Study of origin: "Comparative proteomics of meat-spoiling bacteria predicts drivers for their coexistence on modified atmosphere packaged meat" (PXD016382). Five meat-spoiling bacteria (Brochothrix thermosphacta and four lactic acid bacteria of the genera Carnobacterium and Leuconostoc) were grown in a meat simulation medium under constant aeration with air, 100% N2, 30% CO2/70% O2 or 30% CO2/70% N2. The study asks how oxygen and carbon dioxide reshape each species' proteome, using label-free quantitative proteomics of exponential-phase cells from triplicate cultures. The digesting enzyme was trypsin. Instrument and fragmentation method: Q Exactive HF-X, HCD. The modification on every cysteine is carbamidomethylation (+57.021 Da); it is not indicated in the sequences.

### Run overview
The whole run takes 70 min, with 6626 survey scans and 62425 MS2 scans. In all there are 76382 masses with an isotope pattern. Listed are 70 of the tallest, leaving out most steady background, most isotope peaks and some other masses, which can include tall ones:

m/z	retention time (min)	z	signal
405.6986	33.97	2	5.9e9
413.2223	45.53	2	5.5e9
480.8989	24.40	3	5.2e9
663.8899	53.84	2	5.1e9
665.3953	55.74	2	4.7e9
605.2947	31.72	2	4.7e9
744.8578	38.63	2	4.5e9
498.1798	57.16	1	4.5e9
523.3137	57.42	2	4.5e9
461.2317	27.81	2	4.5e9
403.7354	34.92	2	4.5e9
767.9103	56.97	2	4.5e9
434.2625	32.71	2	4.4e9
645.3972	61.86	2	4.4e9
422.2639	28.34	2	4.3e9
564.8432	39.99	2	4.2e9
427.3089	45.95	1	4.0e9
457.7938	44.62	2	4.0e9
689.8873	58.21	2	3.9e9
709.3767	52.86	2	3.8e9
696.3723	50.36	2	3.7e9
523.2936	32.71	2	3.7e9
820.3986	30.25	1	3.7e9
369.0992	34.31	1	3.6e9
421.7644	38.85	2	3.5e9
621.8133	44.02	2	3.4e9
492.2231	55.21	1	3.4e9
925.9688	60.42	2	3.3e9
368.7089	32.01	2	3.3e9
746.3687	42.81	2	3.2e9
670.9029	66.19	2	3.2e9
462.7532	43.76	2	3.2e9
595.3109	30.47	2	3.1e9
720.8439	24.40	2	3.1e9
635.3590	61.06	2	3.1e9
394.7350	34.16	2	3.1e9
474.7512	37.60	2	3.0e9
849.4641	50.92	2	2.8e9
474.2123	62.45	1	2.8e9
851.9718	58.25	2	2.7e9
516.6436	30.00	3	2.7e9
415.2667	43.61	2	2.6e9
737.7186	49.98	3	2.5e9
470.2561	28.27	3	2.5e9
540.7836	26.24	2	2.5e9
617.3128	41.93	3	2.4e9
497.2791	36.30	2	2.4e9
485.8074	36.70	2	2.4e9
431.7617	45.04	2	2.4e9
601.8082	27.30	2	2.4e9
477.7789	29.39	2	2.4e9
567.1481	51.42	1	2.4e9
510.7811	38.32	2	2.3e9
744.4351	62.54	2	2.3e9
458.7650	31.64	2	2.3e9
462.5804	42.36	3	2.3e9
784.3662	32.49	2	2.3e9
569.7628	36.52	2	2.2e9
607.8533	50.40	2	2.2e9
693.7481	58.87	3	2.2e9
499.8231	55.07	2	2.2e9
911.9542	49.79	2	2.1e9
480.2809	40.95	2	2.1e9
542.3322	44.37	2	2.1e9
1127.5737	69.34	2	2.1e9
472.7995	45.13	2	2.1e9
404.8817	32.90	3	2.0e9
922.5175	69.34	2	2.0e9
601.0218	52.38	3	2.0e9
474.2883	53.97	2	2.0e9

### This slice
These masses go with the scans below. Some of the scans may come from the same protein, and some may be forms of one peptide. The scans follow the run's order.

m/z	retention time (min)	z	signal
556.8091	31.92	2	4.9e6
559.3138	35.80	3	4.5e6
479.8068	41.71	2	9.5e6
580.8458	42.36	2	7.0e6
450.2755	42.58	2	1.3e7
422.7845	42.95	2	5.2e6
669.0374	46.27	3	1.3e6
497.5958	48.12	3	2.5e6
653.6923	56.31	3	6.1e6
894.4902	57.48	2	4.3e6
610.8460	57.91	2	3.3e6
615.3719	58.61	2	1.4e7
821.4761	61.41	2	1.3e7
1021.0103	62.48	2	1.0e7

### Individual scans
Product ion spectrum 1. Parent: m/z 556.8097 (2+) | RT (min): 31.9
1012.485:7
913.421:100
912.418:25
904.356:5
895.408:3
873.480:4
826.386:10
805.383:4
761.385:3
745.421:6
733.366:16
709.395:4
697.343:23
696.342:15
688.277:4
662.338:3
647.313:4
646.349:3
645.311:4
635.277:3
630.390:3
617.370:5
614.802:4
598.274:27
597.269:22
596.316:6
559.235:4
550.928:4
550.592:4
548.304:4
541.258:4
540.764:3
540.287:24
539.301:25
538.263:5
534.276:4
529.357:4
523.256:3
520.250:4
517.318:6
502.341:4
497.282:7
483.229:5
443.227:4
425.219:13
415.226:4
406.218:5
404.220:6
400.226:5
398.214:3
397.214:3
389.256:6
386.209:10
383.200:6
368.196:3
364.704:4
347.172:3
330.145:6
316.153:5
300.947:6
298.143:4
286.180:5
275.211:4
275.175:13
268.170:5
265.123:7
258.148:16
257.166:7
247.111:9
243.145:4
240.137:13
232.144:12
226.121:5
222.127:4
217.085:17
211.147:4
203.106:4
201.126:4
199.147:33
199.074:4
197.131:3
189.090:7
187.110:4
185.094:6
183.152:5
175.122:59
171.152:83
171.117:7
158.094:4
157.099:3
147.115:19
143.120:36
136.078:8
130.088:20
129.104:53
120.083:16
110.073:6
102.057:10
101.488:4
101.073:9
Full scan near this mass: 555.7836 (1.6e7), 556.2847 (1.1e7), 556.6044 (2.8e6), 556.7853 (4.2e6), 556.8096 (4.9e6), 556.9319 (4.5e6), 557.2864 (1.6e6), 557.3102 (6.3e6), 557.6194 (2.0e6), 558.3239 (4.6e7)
Likeliest peptide: (pyro)-QKQDLIEQK
Conf.: fairly high
Protein: Acyltransferase family protein (RAK27_05825, A0AAW9K1D4)
Explained peaks:
- 101.07: immonium Q
- 102.06: immonium E
- 129.10: y1-H2O
- 130.09: y1-NH3
- 147.12: y1
- 222.13: b2-H2O
- 240.14: b2
- 257.17: y2-H2O
- 258.15: y2-NH3
- 275.18: y2
- 364.70: y6-NH3++
- 368.20: b3
- 386.21: y3-H2O
- 404.22: y3
- 483.23: b4
- 548.30: prec-NH3++
- 596.32: b5
- 630.39: y5
- 709.40: b6
- 745.42: y6
- 873.48: y7

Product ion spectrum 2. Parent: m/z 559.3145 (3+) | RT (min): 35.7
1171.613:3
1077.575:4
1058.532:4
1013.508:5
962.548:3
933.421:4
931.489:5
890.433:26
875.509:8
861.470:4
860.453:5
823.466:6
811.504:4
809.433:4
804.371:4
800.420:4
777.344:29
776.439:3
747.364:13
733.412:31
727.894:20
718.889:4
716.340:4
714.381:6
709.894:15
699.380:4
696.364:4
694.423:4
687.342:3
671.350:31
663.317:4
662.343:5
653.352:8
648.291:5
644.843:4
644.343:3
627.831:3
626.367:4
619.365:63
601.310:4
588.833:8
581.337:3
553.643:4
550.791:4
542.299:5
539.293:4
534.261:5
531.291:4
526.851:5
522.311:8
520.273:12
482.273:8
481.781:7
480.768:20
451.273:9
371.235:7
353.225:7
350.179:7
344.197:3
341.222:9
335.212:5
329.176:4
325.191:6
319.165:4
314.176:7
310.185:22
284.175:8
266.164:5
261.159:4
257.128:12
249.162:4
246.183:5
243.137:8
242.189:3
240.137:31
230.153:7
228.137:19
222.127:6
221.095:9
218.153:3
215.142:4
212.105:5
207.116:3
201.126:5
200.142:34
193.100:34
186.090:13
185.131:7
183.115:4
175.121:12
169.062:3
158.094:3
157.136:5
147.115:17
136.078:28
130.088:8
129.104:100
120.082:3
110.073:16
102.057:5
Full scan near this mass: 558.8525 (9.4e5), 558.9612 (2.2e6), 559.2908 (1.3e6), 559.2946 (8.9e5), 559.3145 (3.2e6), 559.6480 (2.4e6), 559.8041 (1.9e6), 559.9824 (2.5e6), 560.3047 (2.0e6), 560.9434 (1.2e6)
Likeliest peptide: EKIEVDTKNPAYIR
Conf.: high
Protein: Response regulator transcription factor (RAK27_08885, A0AAW9JQ28)
Explained peaks:
- 102.06: a1
- 136.08: immonium Y
- 158.09: y1-NH3
- 175.12: y1
- 230.15: a2
- 240.14: b2-H2O
- 310.19: y5++
- 344.20: internal TKN
- 353.23: b3-H2O
- 371.24: b3
- 451.27: y3
- 481.78: y8++
- 482.27: b4-H2O
- 520.27: b9-H2O++
- 522.31: y4
- 539.29: y9++
- 553.64: prec-NH3+++
- 581.34: b5-H2O
- 588.83: y10++
- 619.37: y5
- 644.34: y11-H2O++
- 644.84: y11-NH3++
- 653.35: y11++
- 696.36: b6-H2O
- 709.89: y12++
- 714.38: b6
- 733.41: y6
- 962.55: y8
- 1077.58: y9

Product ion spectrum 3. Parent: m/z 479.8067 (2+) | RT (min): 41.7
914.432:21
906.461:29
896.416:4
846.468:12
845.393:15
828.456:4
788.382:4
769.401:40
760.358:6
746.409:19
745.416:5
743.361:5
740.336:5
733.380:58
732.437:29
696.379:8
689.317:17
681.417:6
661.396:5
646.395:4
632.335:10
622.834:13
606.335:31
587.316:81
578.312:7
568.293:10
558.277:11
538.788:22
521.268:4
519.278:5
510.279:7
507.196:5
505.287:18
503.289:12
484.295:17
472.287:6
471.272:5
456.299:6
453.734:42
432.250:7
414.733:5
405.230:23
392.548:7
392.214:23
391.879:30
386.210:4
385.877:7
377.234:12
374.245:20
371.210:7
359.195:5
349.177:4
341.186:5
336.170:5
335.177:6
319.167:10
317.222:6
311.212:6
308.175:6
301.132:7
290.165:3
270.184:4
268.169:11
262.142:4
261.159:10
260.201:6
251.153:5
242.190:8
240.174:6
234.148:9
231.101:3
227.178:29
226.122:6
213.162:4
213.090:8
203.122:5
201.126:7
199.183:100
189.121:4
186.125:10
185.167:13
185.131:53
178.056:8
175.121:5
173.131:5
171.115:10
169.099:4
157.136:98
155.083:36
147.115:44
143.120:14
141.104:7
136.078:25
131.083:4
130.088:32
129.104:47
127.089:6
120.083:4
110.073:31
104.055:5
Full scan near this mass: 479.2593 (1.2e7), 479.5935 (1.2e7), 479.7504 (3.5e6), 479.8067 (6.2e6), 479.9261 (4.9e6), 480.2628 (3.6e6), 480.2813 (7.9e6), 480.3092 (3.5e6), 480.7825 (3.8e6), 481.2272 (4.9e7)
Likeliest peptide: ILSGITLNK
Conf.: very low
Explained peaks:
- 129.10: y1-H2O
- 130.09: y1-NH3
- 147.12: y1
- 199.18: a2
- 227.18: b2
- 261.16: y2
- 374.25: y3
- 732.44: y7
Another precursor seems to contribute: IGVMYYGR [z=2] - b2 171.12, y1 175.12, b3 270.18, y4 558.28, y5 689.32, y6 788.38

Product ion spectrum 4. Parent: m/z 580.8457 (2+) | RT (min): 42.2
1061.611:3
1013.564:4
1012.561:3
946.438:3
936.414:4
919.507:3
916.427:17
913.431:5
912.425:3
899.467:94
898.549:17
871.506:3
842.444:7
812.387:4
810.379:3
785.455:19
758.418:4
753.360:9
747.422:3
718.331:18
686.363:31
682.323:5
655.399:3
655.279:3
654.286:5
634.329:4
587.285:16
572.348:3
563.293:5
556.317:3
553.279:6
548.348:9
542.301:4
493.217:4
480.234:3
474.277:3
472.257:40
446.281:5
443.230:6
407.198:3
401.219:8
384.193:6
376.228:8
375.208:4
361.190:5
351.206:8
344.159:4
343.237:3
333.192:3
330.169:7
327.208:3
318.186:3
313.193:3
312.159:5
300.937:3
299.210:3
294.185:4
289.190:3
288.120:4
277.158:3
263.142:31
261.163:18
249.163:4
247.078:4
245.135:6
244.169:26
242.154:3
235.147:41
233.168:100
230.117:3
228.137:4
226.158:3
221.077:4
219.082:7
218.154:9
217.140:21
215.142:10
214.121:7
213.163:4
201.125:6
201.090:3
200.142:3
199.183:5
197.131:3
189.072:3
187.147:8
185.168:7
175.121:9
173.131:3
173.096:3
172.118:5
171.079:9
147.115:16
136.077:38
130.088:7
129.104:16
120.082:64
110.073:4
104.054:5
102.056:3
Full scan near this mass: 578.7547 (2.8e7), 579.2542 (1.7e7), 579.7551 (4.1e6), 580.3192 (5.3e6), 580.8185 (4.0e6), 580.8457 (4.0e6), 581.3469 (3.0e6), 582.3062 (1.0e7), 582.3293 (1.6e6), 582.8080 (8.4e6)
Likeliest peptide: VYLVNTQVPK
Conf.: high
Protein: Acyltransferase family protein (RAK27_05825, A0AAW9K1D4)
Explained peaks:
- 129.10: y1-H2O
- 130.09: y1-NH3
- 136.08: immonium Y
- 147.12: y1
- 226.16: y2-H2O
- 235.15: a2
- 244.17: y2
- 263.14: b2
- 327.21: internal LVN
- 343.24: y3
- 344.16: internal NTQ
- 376.23: b3
- 443.23: internal VNTQ
- 572.35: y5
- 785.46: y7
- 898.55: y8
- 1061.61: y9

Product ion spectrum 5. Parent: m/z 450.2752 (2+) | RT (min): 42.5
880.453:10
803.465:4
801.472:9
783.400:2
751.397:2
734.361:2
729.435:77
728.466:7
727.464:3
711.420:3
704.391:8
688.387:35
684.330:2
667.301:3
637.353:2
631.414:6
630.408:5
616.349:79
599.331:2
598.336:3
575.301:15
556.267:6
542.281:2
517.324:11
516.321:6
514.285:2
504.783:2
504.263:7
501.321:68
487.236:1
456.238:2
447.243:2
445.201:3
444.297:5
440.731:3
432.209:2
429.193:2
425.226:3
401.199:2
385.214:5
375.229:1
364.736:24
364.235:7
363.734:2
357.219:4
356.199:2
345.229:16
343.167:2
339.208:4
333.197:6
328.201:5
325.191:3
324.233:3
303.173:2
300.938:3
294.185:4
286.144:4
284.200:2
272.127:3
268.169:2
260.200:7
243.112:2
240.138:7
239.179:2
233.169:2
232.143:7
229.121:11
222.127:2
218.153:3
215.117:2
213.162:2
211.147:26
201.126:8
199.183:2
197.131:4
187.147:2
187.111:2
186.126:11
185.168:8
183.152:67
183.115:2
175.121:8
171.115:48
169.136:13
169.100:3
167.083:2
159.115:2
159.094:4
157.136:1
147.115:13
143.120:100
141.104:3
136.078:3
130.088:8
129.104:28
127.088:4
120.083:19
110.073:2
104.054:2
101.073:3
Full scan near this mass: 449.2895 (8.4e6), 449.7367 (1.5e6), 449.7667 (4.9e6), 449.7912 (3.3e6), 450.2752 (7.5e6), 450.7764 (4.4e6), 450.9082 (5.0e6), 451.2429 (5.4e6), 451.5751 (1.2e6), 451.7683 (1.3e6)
Likeliest peptide: AVIDGVIGR
Conf.: high
Protein: Acyltransferase family protein (RAK27_05825, A0AAW9K1D4)
Explained peaks:
- 143.12: a2
- 171.12: b2
- 175.12: y1
- 185.17: internal VI-CO
- 201.13: internal ID-CO
- 213.16: internal VI
- 215.12: y2-NH3
- 229.12: internal ID
- 232.14: y2
- 272.13: internal DGV
- 284.20: b3
- 286.14: internal IDG
- 328.20: y3-NH3
- 345.23: y3
- 385.21: internal VIDG
- 444.30: y4
- 501.32: y5
- 598.34: y6-H2O
- 616.35: y6
- 711.42: y7-H2O
- 729.44: y7

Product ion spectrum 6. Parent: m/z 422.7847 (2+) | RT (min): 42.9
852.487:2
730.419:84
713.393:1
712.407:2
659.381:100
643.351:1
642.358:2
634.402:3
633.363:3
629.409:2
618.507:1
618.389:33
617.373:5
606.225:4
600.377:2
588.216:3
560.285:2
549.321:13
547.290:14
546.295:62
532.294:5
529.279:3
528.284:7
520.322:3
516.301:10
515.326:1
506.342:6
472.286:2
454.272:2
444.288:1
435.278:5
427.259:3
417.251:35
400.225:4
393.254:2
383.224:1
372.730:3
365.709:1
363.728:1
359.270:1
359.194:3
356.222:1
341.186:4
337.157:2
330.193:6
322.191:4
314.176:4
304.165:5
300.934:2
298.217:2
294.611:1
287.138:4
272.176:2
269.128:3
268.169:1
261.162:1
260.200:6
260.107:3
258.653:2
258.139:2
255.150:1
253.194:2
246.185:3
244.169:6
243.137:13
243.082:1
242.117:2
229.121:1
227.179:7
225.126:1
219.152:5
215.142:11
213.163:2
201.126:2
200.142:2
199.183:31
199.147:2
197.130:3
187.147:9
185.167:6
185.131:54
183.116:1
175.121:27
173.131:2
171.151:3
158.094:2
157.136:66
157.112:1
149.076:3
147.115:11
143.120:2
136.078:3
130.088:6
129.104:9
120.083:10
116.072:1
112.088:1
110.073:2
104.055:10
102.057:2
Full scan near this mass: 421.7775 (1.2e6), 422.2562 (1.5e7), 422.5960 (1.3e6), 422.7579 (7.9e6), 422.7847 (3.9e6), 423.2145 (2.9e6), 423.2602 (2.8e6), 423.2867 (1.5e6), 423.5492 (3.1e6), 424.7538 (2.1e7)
Likeliest peptide: LIATSVLK
Conf.: fairly high
Protein: Acyltransferase family protein (RAK27_05825, A0AAW9K1D4)
Explained peaks:
- 129.10: y1-H2O
- 130.09: y1-NH3
- 147.12: y1
- 199.18: a2
- 215.14: y4-NH3++
- 227.18: b2
- 260.20: y2
- 298.22: b3
- 359.27: y3
- 600.38: y6-H2O
- 618.39: y6

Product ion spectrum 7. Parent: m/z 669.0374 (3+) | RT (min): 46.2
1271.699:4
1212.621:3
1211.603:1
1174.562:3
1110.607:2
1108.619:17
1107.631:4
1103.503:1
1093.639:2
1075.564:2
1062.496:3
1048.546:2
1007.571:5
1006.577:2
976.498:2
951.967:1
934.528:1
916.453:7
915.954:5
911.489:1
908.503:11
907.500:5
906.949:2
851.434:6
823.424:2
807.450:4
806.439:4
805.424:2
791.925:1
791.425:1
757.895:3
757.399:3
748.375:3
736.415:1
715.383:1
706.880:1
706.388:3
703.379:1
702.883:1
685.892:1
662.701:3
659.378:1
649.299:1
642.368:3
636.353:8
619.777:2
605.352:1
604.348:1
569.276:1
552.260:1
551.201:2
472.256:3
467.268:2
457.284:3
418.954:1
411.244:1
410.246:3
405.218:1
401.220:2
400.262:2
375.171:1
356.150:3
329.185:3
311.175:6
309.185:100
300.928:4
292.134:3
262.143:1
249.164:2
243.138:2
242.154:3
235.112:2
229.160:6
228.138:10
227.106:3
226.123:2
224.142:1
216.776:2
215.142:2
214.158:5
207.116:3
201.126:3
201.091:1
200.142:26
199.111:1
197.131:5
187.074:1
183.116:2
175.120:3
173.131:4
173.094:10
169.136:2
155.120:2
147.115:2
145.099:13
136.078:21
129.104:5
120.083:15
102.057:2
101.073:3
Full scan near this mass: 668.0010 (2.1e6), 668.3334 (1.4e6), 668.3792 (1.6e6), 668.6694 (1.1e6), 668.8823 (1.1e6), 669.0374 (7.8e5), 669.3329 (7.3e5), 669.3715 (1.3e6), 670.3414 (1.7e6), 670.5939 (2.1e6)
Likeliest peptide: QLYQTVPVVESLKQEDK isolated at M+1
Conf.: fairly high
Protein: Acyltransferase family protein (RAK27_05825, A0AAW9K1D4)
Explained peaks:
- 101.07: a1
- 102.06: immonium E
- 129.10: y1-H2O
- 136.08: immonium Y
- 147.12: y1
- 214.16: a2
- 224.14: b2-H2O
- 242.15: b2
- 262.14: y2
- 405.22: b3
- 636.35: y11++
- 662.70: prec-H2O+++
- 685.89: y12++
- 715.38: b6-H2O
- 736.42: y13++
- 791.43: y14-H2O++
- 791.93: y14-NH3++
- 807.45: b14++
- 911.49: b8-H2O
- 976.50: y8
- 1075.56: y9
- 1271.70: y11

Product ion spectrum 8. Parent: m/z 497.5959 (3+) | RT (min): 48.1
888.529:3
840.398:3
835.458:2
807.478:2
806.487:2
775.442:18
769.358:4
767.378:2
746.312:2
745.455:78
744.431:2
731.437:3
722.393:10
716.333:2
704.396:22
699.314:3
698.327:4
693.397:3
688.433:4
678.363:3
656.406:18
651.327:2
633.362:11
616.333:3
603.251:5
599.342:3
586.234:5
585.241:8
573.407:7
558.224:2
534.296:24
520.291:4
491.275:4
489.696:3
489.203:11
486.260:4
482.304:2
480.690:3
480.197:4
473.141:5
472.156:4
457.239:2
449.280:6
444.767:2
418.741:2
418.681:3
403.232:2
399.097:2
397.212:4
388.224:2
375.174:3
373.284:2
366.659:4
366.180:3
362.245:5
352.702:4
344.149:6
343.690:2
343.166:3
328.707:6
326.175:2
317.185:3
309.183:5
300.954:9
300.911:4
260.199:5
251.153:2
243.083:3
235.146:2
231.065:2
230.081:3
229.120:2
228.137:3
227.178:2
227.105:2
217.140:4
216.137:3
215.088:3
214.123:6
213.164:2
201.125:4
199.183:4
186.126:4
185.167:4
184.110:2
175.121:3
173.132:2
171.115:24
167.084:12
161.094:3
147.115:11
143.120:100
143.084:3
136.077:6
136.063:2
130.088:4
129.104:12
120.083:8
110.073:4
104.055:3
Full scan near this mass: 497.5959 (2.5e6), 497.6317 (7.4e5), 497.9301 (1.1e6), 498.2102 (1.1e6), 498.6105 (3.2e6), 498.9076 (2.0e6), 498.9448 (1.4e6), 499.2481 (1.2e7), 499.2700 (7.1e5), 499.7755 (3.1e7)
Likeliest peptide: QMDDLLAAVGDSKK
Conf.: high
Protein: Acyltransferase family protein (RAK27_05825, A0AAW9K1D4)
Explained peaks:
- 104.06: immonium M
- 129.10: y1-H2O
- 130.09: y1-NH3
- 147.12: y1
- 228.14: internal AVG
- 243.08: b2-NH3
- 317.19: y6++
- 343.17: internal AVGD
- 344.15: internal DDL
- 352.70: y7++
- 362.25: y3
- 388.22: y8++
- 444.77: y9++
- 472.16: b4-H2O
- 473.14: b4-NH3
- 534.30: y5
- 585.24: b5-H2O
- 586.23: b5-NH3
- 603.25: b5
- 616.33: y12++
- 633.36: y6
- 698.33: b6-H2O
- 699.31: b6-NH3
- 704.40: y7
- 716.33: b6
- 769.36: b7-H2O
- 775.44: y8
- 840.40: b8-H2O
- 888.53: y9

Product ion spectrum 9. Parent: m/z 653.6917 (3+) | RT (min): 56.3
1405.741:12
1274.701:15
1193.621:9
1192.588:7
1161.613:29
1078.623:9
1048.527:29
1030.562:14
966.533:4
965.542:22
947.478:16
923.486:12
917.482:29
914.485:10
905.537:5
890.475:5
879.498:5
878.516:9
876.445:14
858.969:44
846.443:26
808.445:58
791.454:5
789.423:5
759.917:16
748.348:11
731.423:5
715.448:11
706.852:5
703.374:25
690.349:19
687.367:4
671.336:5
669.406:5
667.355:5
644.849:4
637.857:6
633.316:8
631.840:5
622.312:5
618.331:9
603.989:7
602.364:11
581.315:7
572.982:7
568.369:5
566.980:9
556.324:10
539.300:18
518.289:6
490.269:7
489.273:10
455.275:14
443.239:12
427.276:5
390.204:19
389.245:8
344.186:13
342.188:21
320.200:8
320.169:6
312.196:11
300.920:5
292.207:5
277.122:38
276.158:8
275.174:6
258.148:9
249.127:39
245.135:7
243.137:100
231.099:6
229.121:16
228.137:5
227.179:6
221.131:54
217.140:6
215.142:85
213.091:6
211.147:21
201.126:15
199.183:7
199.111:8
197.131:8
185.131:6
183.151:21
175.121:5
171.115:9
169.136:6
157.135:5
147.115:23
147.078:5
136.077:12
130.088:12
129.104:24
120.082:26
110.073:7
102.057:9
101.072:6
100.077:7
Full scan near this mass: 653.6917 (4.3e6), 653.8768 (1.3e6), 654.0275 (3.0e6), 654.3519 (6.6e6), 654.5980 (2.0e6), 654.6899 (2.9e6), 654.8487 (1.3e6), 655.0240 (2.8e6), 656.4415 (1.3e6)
Likeliest peptide: IETPIMILTAKDDELEK
Conf.: high
Protein: Response regulator transcription factor (RAK27_08885, A0AAW9JQ28)
Explained peaks:
- 102.06: immonium E
- 129.10: y1-H2O
- 130.09: y1-NH3
- 147.12: y1
- 171.12: internal TP-CO
- 183.15: internal PI-CO
- 199.11: internal TP
- 199.18: internal IL-CO
- 211.15: internal PI
- 213.09: internal ET-H2O
- 215.14: a2
- 217.14: internal IM-CO
- 227.18: internal IL
- 231.10: internal ET
- 243.14: b2
- 245.14: internal IM
- 258.15: y2-H2O
- 276.16: y2
- 312.20: internal TPI
- 342.19: internal PIM
- 344.19: b3
- 389.25: y3
- 443.24: internal TPIM
- 455.28: internal PIMI
- 518.29: y4
- 539.30: y14+++
- 572.98: y15+++
- 581.32: y10++
- 633.32: y5
- 637.86: y11++
- 667.36: b6-H2O
- 669.41: internal PIMILT
- 703.37: y12++
- 748.35: y6
- 759.92: y13++
- 808.45: y14++
- 858.97: y15++
- 876.45: y7
- 914.49: y16-H2O++
- 923.49: y16++
- 947.48: y8
- 1048.53: y9
- 1161.61: y10
- 1274.70: y11
- 1405.74: y12

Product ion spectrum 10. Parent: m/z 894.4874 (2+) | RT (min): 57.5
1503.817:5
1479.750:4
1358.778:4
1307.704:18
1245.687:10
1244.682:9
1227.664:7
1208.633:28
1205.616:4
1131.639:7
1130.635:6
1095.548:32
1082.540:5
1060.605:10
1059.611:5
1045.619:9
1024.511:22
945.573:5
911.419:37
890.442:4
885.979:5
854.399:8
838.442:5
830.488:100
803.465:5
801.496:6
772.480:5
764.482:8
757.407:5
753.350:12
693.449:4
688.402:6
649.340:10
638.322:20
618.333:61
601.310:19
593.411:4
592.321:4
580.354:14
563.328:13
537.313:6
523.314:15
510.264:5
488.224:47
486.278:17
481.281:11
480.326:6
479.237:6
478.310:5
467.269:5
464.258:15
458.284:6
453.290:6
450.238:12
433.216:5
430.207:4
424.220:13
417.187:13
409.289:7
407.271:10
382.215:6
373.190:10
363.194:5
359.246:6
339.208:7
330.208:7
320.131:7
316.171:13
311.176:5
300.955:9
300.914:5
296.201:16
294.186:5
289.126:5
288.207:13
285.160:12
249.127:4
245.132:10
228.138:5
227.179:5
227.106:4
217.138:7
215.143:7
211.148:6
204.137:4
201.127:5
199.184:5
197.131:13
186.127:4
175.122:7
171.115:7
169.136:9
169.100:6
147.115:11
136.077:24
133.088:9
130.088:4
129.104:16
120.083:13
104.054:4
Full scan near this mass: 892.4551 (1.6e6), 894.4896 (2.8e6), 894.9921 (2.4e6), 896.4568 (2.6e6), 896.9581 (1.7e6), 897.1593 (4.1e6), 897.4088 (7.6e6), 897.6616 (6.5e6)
Likeliest peptide: LGNPVVIALGTN(deam)GAFTDK
Conf.: high
Protein: Acyltransferase family protein (RAK27_05825, A0AAW9K1D4)
Explained peaks:
- 120.08: immonium F
- 129.10: y1-H2O
- 130.09: y1-NH3
- 147.12: y1
- 171.12: b2
- 285.16: b3
- 296.20: internal PVV
- 311.18: internal NPV
- 363.19: y3
- 382.22: b4
- 409.29: internal PVVI
- 453.29: a5
- 464.26: b5-NH3
- 480.33: internal PVVIA
- 481.28: b5
- 510.26: y4
- 563.33: b6-NH3
- 580.35: b6
- 593.41: internal PVVIAL
- 638.32: y6
- 693.45: b7
- 753.35: y7
- 764.48: b8
- 854.40: y8
- 885.98: prec-NH3++
- 911.42: y9
- 1024.51: y10
- 1095.55: y11
- 1208.63: y12
- 1307.70: y13
- 1503.82: y15

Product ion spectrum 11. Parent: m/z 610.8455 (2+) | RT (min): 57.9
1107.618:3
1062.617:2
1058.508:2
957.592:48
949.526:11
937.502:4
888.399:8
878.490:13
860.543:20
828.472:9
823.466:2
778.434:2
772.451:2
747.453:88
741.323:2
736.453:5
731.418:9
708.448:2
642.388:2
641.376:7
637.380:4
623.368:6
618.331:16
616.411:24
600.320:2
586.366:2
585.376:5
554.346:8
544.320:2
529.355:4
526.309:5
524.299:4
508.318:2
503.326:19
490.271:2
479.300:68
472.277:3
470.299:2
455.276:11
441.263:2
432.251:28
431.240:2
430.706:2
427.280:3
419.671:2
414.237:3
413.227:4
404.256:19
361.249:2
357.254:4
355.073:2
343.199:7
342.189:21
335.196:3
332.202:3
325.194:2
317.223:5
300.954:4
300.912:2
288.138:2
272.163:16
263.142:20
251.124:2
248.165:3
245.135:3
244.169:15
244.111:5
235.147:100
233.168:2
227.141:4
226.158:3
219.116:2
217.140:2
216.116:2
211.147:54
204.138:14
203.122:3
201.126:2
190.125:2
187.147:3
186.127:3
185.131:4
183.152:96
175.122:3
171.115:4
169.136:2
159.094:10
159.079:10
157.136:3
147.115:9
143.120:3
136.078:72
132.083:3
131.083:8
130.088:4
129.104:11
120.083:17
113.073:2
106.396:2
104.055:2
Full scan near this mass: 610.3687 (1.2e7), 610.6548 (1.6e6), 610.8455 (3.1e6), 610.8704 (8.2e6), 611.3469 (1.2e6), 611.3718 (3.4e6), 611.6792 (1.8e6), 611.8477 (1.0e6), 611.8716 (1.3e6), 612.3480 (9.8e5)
Likeliest peptide: SALAFIWPSTK
Conf.: high
Protein: Acyltransferase family protein (RAK27_05825, A0AAW9K1D4)
Explained peaks:
- 120.08: immonium F
- 129.10: y1-H2O
- 130.09: y1-NH3
- 131.08: a2
- 147.12: y1
- 159.08: b2
- 159.09: immonium W
- 244.17: a3
- 248.17: y2
- 272.16: b3
- 325.19: b4-H2O
- 335.20: y3
- 343.20: b4
- 414.24: y4-H2O
- 431.24: y7-NH3++
- 432.25: y4
- 490.27: b5
- 600.32: y5-H2O
- 618.33: y5
- 731.42: y6
- 878.49: y7
- 949.53: y8
- 1062.62: y9

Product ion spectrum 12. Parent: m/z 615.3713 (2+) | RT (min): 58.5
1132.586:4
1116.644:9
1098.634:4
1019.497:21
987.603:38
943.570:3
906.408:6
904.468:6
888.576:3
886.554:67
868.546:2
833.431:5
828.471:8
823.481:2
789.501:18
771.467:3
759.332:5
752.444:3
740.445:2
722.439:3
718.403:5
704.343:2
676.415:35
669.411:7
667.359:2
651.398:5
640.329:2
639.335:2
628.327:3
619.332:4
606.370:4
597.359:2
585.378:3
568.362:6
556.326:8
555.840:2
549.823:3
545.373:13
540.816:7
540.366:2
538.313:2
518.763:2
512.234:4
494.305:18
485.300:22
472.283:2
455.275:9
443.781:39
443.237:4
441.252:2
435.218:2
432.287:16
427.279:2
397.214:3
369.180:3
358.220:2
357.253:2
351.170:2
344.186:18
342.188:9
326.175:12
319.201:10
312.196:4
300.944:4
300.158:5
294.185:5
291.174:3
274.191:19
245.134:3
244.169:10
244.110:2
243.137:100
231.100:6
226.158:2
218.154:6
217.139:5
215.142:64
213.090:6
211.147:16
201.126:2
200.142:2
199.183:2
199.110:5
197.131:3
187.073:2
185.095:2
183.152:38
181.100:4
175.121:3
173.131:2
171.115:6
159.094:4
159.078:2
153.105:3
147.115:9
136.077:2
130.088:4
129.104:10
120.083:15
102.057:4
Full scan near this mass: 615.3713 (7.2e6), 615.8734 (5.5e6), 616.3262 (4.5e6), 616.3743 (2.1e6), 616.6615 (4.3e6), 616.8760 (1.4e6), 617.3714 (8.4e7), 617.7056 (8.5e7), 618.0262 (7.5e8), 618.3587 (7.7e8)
Relative to scan 9, this peptide measures about 729.33 Da lighter. The peaks in common include that scan's b2, b3 and y1. Shifted by that mass: that scan's y8 to 218.15 (y2 here), y9 to 319.20 (y3 here), y10 to 432.29 (y4 here), y11 to 545.37 (y5 here), y12 to 676.42 (y6 here).
Likeliest peptide: IETPIMILTAK
Conf.: high
Protein: Response regulator transcription factor (RAK27_08885, A0AAW9JQ28)
Explained peaks:
- 102.06: immonium E
- 129.10: y1-H2O
- 130.09: y1-NH3
- 147.12: y1
- 171.12: internal TP-CO
- 181.10: internal TP-H2O
- 183.15: internal PI-CO
- 199.11: internal TP
- 200.14: y2-H2O
- 201.13: y2-NH3
- 211.15: internal PI
- 213.09: internal ET-H2O
- 215.14: a2
- 217.14: internal IM-CO
- 218.15: y2
- 231.10: internal ET
- 243.14: b2
- 245.13: internal IM
- 294.19: internal TPI-H2O
- 312.20: internal TPI
- 319.20: y3
- 326.18: b3-H2O
- 342.19: internal PIM
- 344.19: b3
- 358.22: internal IMI
- 432.29: y4
- 443.24: internal TPIM
- 443.78: y8++
- 455.28: internal PIMI
- 485.30: y9-H2O++
- 494.31: y9++
- 545.37: y5
- 549.82: y10-H2O++
- 568.36: internal PIMIL
- 606.37: prec-H2O++
- 667.36: b6-H2O
- 669.41: internal PIMILT
- 676.42: y6
- 789.50: y7
- 868.55: y8-H2O
- 886.55: y8
- 987.60: y9
- 1098.63: y10-H2O
- 1116.64: y10

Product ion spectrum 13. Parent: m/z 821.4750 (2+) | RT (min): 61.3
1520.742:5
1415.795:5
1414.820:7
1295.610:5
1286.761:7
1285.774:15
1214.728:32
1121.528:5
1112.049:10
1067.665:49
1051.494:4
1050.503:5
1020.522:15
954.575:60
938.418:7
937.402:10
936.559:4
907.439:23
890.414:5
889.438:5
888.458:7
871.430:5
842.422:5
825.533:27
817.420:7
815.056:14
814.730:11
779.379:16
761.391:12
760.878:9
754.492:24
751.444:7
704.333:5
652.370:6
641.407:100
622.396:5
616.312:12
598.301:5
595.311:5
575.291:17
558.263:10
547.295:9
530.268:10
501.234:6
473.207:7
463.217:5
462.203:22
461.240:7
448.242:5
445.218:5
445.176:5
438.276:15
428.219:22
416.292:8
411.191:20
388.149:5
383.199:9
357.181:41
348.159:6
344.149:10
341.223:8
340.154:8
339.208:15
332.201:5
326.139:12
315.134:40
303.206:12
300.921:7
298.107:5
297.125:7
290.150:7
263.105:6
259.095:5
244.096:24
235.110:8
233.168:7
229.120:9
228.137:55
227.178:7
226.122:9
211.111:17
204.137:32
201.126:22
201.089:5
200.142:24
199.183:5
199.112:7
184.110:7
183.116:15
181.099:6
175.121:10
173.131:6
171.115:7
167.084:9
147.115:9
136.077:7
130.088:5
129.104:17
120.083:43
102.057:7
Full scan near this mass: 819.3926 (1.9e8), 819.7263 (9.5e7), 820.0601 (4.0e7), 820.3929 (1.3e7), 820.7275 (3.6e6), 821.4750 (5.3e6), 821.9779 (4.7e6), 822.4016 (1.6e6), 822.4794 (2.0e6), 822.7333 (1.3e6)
Likeliest peptide: not identified

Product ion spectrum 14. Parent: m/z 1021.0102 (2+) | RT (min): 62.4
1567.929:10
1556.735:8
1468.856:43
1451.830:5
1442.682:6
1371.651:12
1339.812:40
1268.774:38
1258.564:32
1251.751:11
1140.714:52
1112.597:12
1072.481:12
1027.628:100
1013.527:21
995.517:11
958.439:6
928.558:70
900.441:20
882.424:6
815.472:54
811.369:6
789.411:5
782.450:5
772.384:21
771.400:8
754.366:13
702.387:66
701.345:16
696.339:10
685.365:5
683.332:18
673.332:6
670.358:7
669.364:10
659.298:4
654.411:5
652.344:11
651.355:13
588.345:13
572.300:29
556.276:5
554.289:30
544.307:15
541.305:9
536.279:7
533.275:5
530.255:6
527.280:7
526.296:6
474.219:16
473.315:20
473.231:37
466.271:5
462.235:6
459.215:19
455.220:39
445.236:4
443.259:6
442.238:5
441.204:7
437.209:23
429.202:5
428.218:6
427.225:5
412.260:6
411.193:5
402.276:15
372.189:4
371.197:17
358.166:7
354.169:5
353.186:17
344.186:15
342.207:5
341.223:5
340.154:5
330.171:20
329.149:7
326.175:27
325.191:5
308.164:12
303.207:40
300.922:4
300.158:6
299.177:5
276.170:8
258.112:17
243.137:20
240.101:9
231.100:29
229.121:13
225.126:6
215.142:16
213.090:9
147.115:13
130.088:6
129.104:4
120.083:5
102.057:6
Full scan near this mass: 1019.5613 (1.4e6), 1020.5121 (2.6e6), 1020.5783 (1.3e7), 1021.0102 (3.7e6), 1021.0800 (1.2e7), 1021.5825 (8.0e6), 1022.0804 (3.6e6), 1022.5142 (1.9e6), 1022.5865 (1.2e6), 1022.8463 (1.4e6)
Likeliest peptide: EQLLNAIWNFDYAGETR isolated at M+1
Conf.: fairly high
Protein: Response regulator transcription factor (RAK27_08885, A0AAW9JQ28)
Explained peaks:
- 102.06: a1
- 120.08: immonium F
- 240.10: b2-H2O
- 258.11: b2
- 276.17: y2
- 353.19: b3-H2O
- 354.17: b3-NH3
- 371.20: b3
- 462.24: y4
- 466.27: b4-H2O
- 533.28: y5
- 651.36: b6-H2O
- 652.34: b6-NH3
- 669.36: b6
- 696.34: y6
- 782.45: b7
- 811.37: y7
- 958.44: y8
- 1072.48: y9
- 1258.56: y10
- 1371.65: y11
- 1442.68: y12
- 1556.74: y13
Another precursor seems to contribute: ELTEVEAQIVLINDAVGVK [z=2] - y1 147.12, b2 243.14, y3 303.21, b3 344.19, y4 402.28, b4 473.23, y5 473.32, b5 572.30, y6 588.35, b6 701.35, y7 702.39, b7 772.38, y8 815.47, b8 900.44, y9 928.56, b9 1013.53, y10 1027.63, b10 1112.60, y11 1140.71, y12 1268.77, y13 1339.81, y14 1468.86, y15 1567.93

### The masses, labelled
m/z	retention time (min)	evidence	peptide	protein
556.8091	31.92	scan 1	(pyro)-QKQDLIEQK	Acyltransferase family protein (A0AAW9K1D4)
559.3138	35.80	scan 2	EKIEVDTKNPAYIR	Response regulator transcription factor (A0AAW9JQ28)
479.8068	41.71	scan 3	ILSGITLNK (only a guess)	-
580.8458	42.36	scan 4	VYLVNTQVPK	Acyltransferase family protein (A0AAW9K1D4)
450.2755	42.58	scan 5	AVIDGVIGR	Acyltransferase family protein (A0AAW9K1D4)
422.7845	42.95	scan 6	LIATSVLK	Acyltransferase family protein (A0AAW9K1D4)
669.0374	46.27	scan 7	QLYQTVPVVESLKQEDK isolated at M+1	Acyltransferase family protein (A0AAW9K1D4)
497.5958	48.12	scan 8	QMDDLLAAVGDSKK	Acyltransferase family protein (A0AAW9K1D4)
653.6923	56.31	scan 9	IETPIMILTAKDDELEK	Response regulator transcription factor (A0AAW9JQ28)
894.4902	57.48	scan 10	LGNPVVIALGTN(deam)GAFTDK	Acyltransferase family protein (A0AAW9K1D4)
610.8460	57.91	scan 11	SALAFIWPSTK	Acyltransferase family protein (A0AAW9K1D4)
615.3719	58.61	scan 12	IETPIMILTAK	Response regulator transcription factor (A0AAW9JQ28)
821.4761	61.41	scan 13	not assigned	-
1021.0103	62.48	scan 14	EQLLNAIWNFDYAGETR isolated at M+1	Response regulator transcription factor (A0AAW9JQ28)

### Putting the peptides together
- Scans 1, 4, 5, 6, 7, 8, 10 and 11: 8 peptides of Acyltransferase family protein (RAK27_05825, A0AAW9K1D4). These scans cover residues 217-227, 436-444, 495-562 and 616-623 of its 624 residues.
- Scans 2, 9, 12 and 14: 4 peptides of Response regulator transcription factor (RAK27_08885, A0AAW9JQ28). These scans cover residues 72-88, 185-201 and 212-225 of its 239 residues.